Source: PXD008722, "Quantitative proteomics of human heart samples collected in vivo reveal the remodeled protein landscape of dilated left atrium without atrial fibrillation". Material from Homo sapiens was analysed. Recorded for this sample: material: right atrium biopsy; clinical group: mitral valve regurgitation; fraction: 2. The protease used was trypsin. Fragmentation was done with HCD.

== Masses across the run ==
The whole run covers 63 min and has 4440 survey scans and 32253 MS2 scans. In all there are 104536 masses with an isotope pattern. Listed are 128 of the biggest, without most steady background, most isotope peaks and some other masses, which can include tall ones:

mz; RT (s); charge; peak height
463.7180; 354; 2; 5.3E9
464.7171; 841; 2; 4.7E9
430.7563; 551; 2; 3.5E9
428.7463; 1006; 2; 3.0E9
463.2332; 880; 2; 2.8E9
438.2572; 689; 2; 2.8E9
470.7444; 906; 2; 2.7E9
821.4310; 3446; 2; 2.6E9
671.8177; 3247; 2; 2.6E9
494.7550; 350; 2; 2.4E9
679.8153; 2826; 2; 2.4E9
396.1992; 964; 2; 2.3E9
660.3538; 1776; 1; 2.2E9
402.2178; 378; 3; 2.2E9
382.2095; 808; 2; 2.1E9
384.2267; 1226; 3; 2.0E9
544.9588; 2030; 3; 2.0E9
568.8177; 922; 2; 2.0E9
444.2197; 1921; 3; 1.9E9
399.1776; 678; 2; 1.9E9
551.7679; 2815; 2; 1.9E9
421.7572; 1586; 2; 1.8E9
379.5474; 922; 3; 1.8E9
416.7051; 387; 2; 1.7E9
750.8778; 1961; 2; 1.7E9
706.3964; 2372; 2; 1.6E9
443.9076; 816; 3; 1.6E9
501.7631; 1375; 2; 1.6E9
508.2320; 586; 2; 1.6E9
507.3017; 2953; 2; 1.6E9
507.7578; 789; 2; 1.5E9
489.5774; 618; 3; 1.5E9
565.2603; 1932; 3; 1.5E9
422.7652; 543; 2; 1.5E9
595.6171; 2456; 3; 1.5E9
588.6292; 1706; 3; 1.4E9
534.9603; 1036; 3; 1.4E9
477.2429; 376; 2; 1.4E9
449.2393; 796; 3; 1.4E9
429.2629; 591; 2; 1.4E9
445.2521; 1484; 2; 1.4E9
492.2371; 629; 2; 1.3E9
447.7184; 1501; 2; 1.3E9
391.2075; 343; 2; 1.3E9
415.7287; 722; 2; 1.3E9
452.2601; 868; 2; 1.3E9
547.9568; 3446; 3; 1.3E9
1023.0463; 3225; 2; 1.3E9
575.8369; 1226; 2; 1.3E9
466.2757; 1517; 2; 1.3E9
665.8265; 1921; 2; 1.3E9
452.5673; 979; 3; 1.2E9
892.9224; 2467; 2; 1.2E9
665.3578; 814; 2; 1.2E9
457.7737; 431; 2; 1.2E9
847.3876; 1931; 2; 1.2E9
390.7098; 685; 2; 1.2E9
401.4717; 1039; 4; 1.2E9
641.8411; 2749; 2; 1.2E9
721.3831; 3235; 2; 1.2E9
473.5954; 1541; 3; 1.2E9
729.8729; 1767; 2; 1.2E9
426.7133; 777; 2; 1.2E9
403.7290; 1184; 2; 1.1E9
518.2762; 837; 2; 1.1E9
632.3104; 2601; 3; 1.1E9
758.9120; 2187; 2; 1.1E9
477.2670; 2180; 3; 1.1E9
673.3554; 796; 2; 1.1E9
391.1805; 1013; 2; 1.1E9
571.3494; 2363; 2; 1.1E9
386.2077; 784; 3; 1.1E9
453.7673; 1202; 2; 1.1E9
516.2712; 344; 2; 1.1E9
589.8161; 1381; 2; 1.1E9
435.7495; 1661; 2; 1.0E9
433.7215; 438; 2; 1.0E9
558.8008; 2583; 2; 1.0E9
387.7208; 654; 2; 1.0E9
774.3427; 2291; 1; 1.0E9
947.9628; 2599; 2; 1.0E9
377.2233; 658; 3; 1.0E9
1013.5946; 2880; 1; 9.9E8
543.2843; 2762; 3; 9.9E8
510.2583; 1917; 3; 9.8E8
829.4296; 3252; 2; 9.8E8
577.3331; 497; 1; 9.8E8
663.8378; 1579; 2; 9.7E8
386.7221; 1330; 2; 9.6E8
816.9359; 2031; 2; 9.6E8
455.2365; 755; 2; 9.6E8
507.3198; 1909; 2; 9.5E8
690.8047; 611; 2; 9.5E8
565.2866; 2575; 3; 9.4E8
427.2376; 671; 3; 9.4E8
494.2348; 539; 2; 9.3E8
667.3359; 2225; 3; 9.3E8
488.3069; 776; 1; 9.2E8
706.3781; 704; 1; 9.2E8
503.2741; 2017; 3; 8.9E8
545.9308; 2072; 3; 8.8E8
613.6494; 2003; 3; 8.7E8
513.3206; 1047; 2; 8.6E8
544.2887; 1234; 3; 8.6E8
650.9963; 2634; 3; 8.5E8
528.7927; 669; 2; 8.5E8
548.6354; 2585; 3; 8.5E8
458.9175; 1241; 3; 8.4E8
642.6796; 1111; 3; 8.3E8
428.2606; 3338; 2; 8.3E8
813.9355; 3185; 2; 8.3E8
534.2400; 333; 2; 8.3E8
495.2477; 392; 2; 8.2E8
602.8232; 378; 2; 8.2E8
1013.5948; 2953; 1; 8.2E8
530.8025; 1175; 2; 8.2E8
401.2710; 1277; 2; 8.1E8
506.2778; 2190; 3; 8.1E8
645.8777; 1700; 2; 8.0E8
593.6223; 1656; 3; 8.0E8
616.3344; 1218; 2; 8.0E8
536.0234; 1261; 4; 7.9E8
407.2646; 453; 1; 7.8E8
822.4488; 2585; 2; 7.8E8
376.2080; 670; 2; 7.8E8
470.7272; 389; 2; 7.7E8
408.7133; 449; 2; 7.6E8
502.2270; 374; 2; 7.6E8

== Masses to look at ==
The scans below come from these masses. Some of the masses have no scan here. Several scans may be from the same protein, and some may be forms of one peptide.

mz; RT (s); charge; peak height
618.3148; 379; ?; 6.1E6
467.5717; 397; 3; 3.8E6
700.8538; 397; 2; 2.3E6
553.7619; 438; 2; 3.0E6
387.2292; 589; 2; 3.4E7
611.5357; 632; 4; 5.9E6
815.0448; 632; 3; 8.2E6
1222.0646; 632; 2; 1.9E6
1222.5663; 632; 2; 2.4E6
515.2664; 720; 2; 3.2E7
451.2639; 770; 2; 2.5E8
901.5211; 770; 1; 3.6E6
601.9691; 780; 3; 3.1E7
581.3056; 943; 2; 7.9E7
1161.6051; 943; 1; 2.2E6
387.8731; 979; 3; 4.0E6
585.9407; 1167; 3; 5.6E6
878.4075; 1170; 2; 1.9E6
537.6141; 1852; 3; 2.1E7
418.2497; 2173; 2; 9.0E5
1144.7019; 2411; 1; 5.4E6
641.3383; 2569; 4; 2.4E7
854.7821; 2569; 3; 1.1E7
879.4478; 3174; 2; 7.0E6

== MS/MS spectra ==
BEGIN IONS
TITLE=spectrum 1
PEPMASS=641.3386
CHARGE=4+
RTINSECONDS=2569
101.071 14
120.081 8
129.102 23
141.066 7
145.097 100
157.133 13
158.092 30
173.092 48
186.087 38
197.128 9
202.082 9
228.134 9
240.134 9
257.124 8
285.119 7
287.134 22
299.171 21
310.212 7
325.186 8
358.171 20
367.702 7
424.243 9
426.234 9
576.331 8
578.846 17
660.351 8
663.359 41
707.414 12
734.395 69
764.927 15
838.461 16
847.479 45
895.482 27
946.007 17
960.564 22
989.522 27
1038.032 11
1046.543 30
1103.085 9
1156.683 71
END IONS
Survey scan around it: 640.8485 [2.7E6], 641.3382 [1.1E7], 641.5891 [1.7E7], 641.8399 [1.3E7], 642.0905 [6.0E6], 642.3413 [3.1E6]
Likeliest peptide: TANALNSTNFDEKPVIIASC[Carbamidomethyl]LRK
Conf.: 99%
Next best: none close
Explained peaks: 120.081 [immonium F], 129.102 [y1-H2O], 145.097 [a2], 158.092 [int(AN-CO)], 173.092 [b2], 186.087 [int(AN)], 197.128 [int(PV)], 202.082 [int(NS)], 228.134 [int(LN)], 257.124 [int(ANA)], 287.134 [b3], 299.171 [int(NAL)], 310.212 [int(PVI)], 358.171 [b4], 367.702 [y6^2], 424.243 [y7^2], 576.331 [y4], 578.846 [y10^2], 663.359 [y5], 707.414 [y12^2], 734.395 [y6], 764.927 [y13^2], 838.461 [y14^2], 847.479 [y7], 895.482 [y15^2], 946.007 [y16^2], 960.564 [y8], 989.522 [y17^2], 1038.032 [y18-NH3^2], 1046.543 [y18^2], 1103.085 [y19^2], 1156.683 [y10]

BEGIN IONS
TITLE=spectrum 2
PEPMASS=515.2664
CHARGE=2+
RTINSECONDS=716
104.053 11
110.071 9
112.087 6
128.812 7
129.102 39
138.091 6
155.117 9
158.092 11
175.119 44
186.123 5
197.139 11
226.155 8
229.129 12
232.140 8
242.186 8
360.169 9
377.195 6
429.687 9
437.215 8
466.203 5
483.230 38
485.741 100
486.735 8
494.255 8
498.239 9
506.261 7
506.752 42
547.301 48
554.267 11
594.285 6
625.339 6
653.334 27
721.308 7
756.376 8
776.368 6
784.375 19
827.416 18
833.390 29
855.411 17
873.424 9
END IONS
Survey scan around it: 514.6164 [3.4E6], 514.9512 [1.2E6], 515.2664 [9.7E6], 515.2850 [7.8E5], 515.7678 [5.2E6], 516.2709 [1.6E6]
Likeliest peptide: RW[Trp->Kynurenin]FVFDR
Conf.: 85%
Next best: none of these 15%
Explained peaks: 112.087 [immonium R-NH3], 158.092 [y1-NH3], 175.119 [y1], 437.215 [y3], 494.255 [b3], 506.261 [parent-H2O^2], 506.752 [parent-NH3^2], 827.416 [a6], 855.411 [b6], 873.424 [y6]

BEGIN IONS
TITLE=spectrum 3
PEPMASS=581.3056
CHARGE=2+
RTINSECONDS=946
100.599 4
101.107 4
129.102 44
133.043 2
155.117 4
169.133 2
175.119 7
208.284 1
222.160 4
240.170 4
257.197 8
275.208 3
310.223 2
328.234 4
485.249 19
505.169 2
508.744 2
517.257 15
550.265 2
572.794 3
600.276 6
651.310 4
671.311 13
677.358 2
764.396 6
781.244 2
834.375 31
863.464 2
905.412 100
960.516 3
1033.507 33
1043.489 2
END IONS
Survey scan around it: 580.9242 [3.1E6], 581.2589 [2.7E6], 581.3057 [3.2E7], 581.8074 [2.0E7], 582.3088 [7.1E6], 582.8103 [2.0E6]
Likeliest peptide: KKAYADFYR
Conf.: 99%
Next best: none close
Explained peaks: 101.107 [a1], 175.119 [y1], 240.170 [b2-NH3], 257.197 [b2], 310.223 [b3-H2O], 328.234 [b3], 485.249 [y3], 508.744 [y8-NH3^2], 517.257 [y8^2], 572.794 [parent-NH3^2], 600.276 [y4], 671.311 [y5], 677.358 [b6], 834.375 [y6], 905.412 [y7], 1033.507 [y8]

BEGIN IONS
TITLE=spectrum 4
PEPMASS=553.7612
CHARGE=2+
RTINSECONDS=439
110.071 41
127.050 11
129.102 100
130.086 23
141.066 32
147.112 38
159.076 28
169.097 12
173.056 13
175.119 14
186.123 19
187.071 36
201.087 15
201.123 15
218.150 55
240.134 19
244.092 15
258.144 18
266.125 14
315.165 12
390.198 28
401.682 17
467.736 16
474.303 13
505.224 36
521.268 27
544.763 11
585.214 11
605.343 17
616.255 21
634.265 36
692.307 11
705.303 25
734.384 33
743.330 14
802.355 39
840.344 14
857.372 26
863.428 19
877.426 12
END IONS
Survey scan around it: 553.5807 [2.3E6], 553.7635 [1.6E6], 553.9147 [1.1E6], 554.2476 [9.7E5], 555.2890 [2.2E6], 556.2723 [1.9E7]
Likeliest peptide: GDAEEMAQKK
Conf.: 99%
Next best: none close
Explained peaks: 129.102 [y1-H2O], 130.086 [y1-NH3], 147.112 [y1], 173.056 [b2], 244.092 [b3], 467.736 [y8^2], 474.303 [y4], 605.343 [y5], 734.384 [y6], 863.428 [y7]

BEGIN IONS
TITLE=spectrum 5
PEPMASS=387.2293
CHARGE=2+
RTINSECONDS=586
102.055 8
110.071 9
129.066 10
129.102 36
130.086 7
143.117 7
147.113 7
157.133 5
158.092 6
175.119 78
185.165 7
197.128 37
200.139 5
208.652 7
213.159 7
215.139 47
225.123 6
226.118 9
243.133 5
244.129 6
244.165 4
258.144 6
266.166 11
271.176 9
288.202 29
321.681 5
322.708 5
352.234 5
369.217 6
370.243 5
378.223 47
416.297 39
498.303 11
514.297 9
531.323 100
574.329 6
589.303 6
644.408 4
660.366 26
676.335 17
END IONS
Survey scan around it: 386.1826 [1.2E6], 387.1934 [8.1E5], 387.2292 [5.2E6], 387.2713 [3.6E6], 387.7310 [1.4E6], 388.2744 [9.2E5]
Likeliest peptide: KAAQVEK
Conf.: 55%
Next best: none of these 45%
Explained peaks: 102.055 [immonium E], 129.102 [y1-H2O], 130.086 [y1-NH3], 147.113 [y1], 200.139 [b2], 258.144 [y2-H2O], 271.176 [b3], 378.223 [parent-H2O^2], 498.303 [b5]

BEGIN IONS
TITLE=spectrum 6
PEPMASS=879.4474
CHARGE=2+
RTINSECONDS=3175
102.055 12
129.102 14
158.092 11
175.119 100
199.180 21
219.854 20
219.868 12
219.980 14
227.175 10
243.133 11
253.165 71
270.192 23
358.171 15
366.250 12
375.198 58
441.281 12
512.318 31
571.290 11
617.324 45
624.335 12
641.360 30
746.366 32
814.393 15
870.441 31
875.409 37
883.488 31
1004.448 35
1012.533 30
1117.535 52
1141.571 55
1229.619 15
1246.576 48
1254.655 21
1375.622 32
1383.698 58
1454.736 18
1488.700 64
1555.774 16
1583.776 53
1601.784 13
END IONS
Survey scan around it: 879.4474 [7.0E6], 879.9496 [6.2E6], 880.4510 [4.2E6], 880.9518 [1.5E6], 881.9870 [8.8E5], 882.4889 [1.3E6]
Likeliest peptide: no peptide assigned

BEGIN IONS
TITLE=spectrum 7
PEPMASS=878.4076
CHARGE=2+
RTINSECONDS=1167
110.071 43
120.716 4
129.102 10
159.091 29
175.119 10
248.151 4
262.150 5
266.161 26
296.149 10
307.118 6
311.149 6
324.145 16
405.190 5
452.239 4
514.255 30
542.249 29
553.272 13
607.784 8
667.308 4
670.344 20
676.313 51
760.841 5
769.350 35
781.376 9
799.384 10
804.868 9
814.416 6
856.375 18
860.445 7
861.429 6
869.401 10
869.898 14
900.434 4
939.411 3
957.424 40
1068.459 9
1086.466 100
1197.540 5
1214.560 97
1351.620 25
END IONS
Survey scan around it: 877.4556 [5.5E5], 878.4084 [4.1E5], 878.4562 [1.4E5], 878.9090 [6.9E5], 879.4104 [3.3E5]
Likeliest peptide: FAWHKETSSEYQSR
Conf.: 99%
Next best: none close
Explained peaks: 110.071 [immonium H], 159.091 [immonium W], 175.119 [y1], 262.150 [y2], 266.161 [int(HK)], 296.149 [int(WH-CO)], 324.145 [int(WH)], 405.190 [b3], 452.239 [int(WHK)], 514.255 [a4], 542.249 [b4], 553.272 [y4], 607.784 [y10^2], 667.308 [y11-H2O^2], 670.344 [b5], 676.313 [y11^2], 760.841 [y12-NH3^2], 769.350 [y6], 781.376 [b6-H2O], 799.384 [b6], 804.868 [y13^2], 856.375 [y7], 869.401 [parent-H2O^2], 869.898 [parent-NH3^2], 900.434 [b7], 939.411 [y8-H2O], 957.424 [y8], 1068.459 [y9-H2O], 1086.466 [y9], 1197.540 [y10-NH3], 1214.560 [y10], 1351.620 [y11]

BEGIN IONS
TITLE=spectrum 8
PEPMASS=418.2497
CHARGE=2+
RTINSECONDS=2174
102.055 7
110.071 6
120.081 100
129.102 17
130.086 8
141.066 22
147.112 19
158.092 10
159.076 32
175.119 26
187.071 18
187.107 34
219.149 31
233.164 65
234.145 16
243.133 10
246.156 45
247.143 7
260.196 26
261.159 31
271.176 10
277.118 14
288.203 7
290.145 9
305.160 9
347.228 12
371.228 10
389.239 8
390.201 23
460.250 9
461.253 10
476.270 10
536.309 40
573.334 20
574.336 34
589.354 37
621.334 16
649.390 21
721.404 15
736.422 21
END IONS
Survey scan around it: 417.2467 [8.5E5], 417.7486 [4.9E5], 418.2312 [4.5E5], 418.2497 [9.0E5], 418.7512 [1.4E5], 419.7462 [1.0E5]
Likeliest peptide: VFLELSK
Conf.: 99%
Next best: none close
Explained peaks: 102.055 [immonium E], 120.081 [immonium F], 129.102 [y1-H2O], 130.086 [y1-NH3], 147.112 [y1], 219.149 [a2], 234.145 [y2], 247.143 [b2], 347.228 [y3], 390.201 [int(FLE)], 476.270 [y4], 589.354 [y5], 736.422 [y6]

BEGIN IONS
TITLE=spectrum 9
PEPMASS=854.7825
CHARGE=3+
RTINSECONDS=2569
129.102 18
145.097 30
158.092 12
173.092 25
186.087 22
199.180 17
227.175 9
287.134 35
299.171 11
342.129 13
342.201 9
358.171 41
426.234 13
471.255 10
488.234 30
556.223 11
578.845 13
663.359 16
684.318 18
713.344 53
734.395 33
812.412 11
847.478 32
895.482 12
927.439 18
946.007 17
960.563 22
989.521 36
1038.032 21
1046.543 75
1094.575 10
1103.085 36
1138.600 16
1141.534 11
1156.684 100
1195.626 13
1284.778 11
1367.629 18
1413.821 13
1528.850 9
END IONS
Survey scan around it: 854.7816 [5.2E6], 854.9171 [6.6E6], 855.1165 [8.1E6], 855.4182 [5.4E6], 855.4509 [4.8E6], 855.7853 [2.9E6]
The same neutral mass as scan 1, in a different charge state and at about the same time. The peaks in common include that scan's y8, y10, y10^2, y15^2, y16^2, y17^2, y18^2 and y19^2.
Likeliest peptide: TANALNSTNFDEKPVIIASC[Carbamidomethyl]LRK
Conf.: 99%
Next best: none close
Explained peaks: 129.102 [y1-H2O], 145.097 [a2], 158.092 [int(AN-CO)], 173.092 [b2], 186.087 [int(AN)], 199.180 [int(II-CO)], 227.175 [int(II)], 287.134 [b3], 299.171 [int(NAL)], 358.171 [b4], 471.255 [b5], 578.845 [y10^2], 663.359 [y5], 734.395 [y6], 847.478 [y7], 895.482 [y15^2], 946.007 [y16^2], 960.563 [y8], 989.521 [y17^2], 1038.032 [y18-NH3^2], 1046.543 [y18^2], 1094.575 [y19-NH3^2], 1103.085 [y19^2], 1138.600 [y20^2], 1156.684 [y10], 1195.626 [y21^2], 1284.778 [y11], 1413.821 [y12], 1528.850 [y13]

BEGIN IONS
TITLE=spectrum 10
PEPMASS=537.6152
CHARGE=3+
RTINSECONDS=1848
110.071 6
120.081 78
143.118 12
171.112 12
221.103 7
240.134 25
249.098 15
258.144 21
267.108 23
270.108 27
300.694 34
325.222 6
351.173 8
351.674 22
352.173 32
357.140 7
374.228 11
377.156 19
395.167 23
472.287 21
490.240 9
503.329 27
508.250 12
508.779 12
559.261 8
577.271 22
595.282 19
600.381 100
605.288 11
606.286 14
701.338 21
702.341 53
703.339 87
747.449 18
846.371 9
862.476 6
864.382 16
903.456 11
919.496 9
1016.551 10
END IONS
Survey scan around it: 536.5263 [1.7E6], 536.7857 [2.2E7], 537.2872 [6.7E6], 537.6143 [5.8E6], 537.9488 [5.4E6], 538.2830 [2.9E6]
Likeliest peptide: EHQISPGDFPSLRK
Conf.: 99%
Next best: none close
Explained peaks: 110.071 [immonium H], 120.081 [immonium F], 249.098 [b2-H2O], 267.108 [b2], 270.108 [int(PGD)], 300.694 [y5^2], 357.140 [int(SPGD)], 374.228 [y6^2], 377.156 [b3-H2O], 395.167 [b3], 490.240 [b4-H2O], 503.329 [y4], 508.250 [b4], 508.779 [y9^2], 577.271 [b5-H2O], 595.282 [b5], 600.381 [y5], 747.449 [y6], 846.371 [b8-H2O], 862.476 [y7], 864.382 [b8], 919.496 [y8], 1016.551 [y9]

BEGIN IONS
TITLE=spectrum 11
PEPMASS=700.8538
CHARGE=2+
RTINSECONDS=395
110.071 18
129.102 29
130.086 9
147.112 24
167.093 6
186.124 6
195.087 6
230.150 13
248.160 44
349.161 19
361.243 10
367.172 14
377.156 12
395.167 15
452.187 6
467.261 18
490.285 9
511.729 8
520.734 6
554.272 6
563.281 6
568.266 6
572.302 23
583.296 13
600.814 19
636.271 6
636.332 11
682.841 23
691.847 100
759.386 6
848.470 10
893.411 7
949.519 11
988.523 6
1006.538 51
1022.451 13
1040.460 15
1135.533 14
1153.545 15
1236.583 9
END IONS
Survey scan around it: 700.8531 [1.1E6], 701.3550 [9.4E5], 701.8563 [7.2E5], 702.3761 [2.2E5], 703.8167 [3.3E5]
Likeliest peptide: EAGHGTTKEEITK
Conf.: 99%
Next best: none close
Explained peaks: 110.071 [immonium H], 129.102 [y1-H2O], 130.086 [y1-NH3], 147.112 [y1], 167.093 [int(GH-CO)], 195.087 [int(GH)], 230.150 [y2-H2O], 248.160 [y2], 361.243 [y3], 367.172 [a4], 377.156 [b4-H2O], 395.167 [b4], 452.187 [b5], 490.285 [y4], 511.729 [b10-H2O^2], 520.734 [b10^2], 568.266 [b11-H2O^2], 572.302 [y10^2], 600.814 [y11^2], 636.271 [b7-H2O], 636.332 [y12^2], 691.847 [parent-H2O^2], 848.470 [y7], 893.411 [b9-H2O], 949.519 [y8], 988.523 [y9-H2O], 1006.538 [y9], 1022.451 [b10-H2O], 1040.460 [b10], 1135.533 [b11-H2O], 1153.545 [b11], 1236.583 [b12-H2O]

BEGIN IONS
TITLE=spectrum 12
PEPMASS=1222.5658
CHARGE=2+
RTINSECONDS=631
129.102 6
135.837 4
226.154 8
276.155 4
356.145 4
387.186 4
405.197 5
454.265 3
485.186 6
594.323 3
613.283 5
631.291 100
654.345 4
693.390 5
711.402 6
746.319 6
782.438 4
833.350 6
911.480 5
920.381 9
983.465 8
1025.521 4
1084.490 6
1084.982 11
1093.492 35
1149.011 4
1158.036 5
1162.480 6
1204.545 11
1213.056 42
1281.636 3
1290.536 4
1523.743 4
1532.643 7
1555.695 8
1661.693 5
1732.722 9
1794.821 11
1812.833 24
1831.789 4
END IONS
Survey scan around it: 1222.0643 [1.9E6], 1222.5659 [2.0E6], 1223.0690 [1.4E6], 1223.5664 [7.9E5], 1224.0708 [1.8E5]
Likeliest peptide: EKPKEVAENQQNQSSDPEEEK at M+1
Conf.: 99%
Next best: none close
Explained peaks: 129.102 [y1-H2O], 226.154 [int(KP)], 276.155 [y2], 356.145 [int(PEE)], 387.186 [y3-H2O], 405.197 [y3], 454.265 [int(PKEV)], 485.186 [int(PEEE)], 594.323 [b5-H2O], 613.283 [y5-H2O], 631.291 [y5], 654.345 [int(PKEVAE)], 693.390 [b6-H2O], 711.402 [b6], 746.319 [y6], 782.438 [b7], 833.350 [y7], 911.480 [b8], 920.381 [y8], 1025.521 [b9], 1084.490 [b19^2], 1084.982 [y19-NH3^2], 1093.492 [y19^2], 1149.011 [b20^2], 1162.480 [y10], 1213.056 [parent-H2O^2], 1281.636 [b11], 1290.536 [y11], 1523.743 [b13], 1532.643 [y13], 1661.693 [y14], 1732.722 [y15], 1794.821 [b16-H2O], 1812.833 [b16], 1831.789 [y16]

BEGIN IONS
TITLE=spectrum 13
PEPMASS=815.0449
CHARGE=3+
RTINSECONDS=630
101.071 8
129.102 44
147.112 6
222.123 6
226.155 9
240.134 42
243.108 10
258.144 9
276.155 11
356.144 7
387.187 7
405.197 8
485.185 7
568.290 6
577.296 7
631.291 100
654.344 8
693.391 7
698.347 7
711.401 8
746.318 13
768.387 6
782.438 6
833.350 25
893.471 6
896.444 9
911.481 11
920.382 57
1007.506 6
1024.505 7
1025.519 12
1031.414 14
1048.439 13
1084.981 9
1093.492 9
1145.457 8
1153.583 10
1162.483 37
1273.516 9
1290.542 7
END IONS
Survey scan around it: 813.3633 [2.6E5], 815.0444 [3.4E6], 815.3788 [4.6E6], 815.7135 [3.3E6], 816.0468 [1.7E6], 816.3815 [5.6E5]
Likeliest peptide: EKPKEVAENQQNQSSDPEEEK
Conf.: 99%
Next best: none close
Explained peaks: 101.071 [immonium Q], 129.102 [y1-H2O], 147.112 [y1], 226.155 [int(KP)], 240.134 [b2-H2O], 243.108 [int(NQ)], 258.144 [b2], 276.155 [y2], 356.144 [int(PEE)], 387.187 [y3-H2O], 405.197 [y3], 485.185 [int(PEEE)], 568.290 [b10-H2O^2], 577.296 [b10^2], 631.291 [y5], 654.344 [int(PKEVAE)], 693.391 [b6-H2O], 698.347 [b12^2], 711.401 [b6], 746.318 [y6], 782.438 [b7], 833.350 [y7], 893.471 [b8-H2O], 911.481 [b8], 920.382 [y8], 1007.506 [b9-H2O], 1025.519 [b9], 1031.414 [y9-NH3], 1048.439 [y9], 1084.981 [y19-NH3^2], 1093.492 [y19^2], 1145.457 [y10-NH3], 1153.583 [b10], 1162.483 [y10], 1273.516 [y11-NH3], 1290.542 [y11]

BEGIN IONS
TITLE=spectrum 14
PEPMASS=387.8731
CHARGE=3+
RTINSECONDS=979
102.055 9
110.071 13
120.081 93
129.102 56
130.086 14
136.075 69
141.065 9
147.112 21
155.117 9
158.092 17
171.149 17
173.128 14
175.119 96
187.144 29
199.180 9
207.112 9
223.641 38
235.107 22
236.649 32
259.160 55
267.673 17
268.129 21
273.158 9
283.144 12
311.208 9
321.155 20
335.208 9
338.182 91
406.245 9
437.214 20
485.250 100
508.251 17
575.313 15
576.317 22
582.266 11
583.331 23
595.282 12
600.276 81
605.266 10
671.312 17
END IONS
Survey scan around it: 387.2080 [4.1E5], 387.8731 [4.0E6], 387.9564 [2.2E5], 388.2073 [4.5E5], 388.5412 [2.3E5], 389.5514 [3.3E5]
Same neutral mass as scan 3, at another charge. Recurring here: that scan's y1, y3, y4 and y5.
Likeliest peptide: KKAYADFYR
Conf.: 99%
Next best: none close
Explained peaks: 120.081 [immonium F], 129.102 [b2^2], 136.075 [immonium Y], 158.092 [y1-NH3], 175.119 [y1], 207.112 [int(AY-CO)], 235.107 [int(AY)], 273.158 [b5-NH3^2], 311.208 [b3-NH3], 321.155 [y2-NH3], 338.182 [y2], 485.250 [y3], 508.251 [y8-H2O^2], 582.266 [y4-H2O], 600.276 [y4], 671.312 [y5]

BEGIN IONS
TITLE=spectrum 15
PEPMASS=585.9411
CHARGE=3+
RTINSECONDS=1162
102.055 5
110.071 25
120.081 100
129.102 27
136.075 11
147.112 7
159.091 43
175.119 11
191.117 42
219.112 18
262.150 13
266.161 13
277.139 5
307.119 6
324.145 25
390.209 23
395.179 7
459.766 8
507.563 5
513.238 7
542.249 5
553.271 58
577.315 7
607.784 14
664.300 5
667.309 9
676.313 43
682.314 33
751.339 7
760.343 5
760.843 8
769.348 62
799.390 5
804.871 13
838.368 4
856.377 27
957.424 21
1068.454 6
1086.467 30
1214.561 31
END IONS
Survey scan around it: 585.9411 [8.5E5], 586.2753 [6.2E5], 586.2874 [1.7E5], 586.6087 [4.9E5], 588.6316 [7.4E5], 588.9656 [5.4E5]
Same neutral mass as scan 7, in a different charge state and at about the same time. The peaks in common include that scan's y6, y7, y8, y9, y10, y10^2, y11^2 and y13^2.
Likeliest peptide: FAWHKETSSEYQSR
Conf.: 99%
Next best: none close
Explained peaks: 102.055 [immonium E], 110.071 [immonium H], 120.081 [immonium F], 136.075 [immonium Y], 159.091 [immonium W], 175.119 [y1], 191.117 [a2], 219.112 [b2], 262.150 [y2], 266.161 [int(HK)], 277.139 [y4^2], 324.145 [int(WH)], 390.209 [y3], 395.179 [int(AWH)], 513.238 [y12^3], 542.249 [b4], 553.271 [y4], 607.784 [y10^2], 664.300 [y5-H2O], 667.309 [y11-H2O^2], 676.313 [y11^2], 682.314 [y5], 751.339 [y6-H2O], 760.343 [y12-H2O^2], 760.843 [y12-NH3^2], 769.348 [y6], 799.390 [b6], 804.871 [y13^2], 838.368 [y7-H2O], 856.377 [y7], 957.424 [y8], 1068.454 [y9-H2O], 1086.467 [y9], 1214.561 [y10]

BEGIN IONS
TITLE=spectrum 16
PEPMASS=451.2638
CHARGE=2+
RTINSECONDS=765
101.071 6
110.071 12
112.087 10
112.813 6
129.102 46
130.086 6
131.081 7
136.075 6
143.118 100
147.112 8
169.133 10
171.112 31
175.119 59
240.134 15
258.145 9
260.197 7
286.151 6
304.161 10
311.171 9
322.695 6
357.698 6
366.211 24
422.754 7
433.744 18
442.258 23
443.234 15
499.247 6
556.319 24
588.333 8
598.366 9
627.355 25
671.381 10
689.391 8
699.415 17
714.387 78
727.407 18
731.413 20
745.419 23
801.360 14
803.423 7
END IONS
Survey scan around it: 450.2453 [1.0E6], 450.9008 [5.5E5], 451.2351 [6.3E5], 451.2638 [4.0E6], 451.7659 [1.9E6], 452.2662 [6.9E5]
Likeliest peptide: GLSAIRER
Conf.: 99%
Next best: none close
Explained peaks: 112.087 [immonium R-NH3], 143.118 [a2], 171.112 [b2], 175.119 [y1], 240.134 [b3-H2O], 258.145 [b3], 286.151 [y2-H2O], 304.161 [y2], 311.171 [b4-H2O], 322.695 [y5^2], 357.698 [y6-NH3^2], 366.211 [y6^2], 422.754 [y7^2], 443.234 [y3-NH3], 556.319 [y4-NH3], 598.366 [b6], 627.355 [y5-NH3], 699.415 [a7], 714.387 [y6-NH3], 727.407 [b7], 731.413 [y6]

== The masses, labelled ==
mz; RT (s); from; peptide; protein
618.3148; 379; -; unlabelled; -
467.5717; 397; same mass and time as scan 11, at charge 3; EAGHGTTKEEITK; ATP2B4
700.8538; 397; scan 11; EAGHGTTKEEITK; ATP2B4
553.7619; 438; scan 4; GDAEEMAQKK; EPB41L2
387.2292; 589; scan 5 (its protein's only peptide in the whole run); KAAQVEK (uncertain); URGCP, if the peptide is right (rests on one peptide)
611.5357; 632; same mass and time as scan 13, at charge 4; EKPKEVAENQQNQSSDPEEEK; EPB41L2
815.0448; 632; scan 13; EKPKEVAENQQNQSSDPEEEK; EPB41L2
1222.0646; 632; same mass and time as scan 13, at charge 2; EKPKEVAENQQNQSSDPEEEK; EPB41L2
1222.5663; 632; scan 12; EKPKEVAENQQNQSSDPEEEK at M+1; EPB41L2
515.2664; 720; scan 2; RW[Trp->Kynurenin]FVFDR; PHLDB1 (or a close relative)
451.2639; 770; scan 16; GLSAIRER; APOE
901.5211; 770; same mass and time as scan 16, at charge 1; GLSAIRER; APOE
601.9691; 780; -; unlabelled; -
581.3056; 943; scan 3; KKAYADFYR; COX6C
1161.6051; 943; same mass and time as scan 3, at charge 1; KKAYADFYR; COX6C
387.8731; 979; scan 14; KKAYADFYR; COX6C
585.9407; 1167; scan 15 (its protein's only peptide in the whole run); FAWHKETSSEYQSR; HNMT (rests on one peptide)
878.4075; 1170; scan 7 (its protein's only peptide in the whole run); FAWHKETSSEYQSR; HNMT (rests on one peptide)
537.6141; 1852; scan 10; EHQISPGDFPSLRK; EHD1
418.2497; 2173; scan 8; VFLELSK; ABCA8 (or a close relative)
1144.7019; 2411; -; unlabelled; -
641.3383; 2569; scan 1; TANALNSTNFDEKPVIIASC[Carbamidomethyl]LRK; ABCA8
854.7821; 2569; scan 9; TANALNSTNFDEKPVIIASC[Carbamidomethyl]LRK; ABCA8
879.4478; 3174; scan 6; unlabelled; -

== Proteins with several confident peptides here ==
- Scans 1, 8 and 9: 2 peptides of ABC-type organic anion transporter ABCA8 (ABCA8, O94911). These scans cover residues 1265-1287 and 1590-1596 of its 1621 residues. 1 of the peptides could also come from a close relative.
- Scans 4, 12 and 13: 2 peptides of Band 4.1-like protein 2 (EPB41L2, O43491). These scans cover residues 25-45 and 127-136 of its 1005 residues.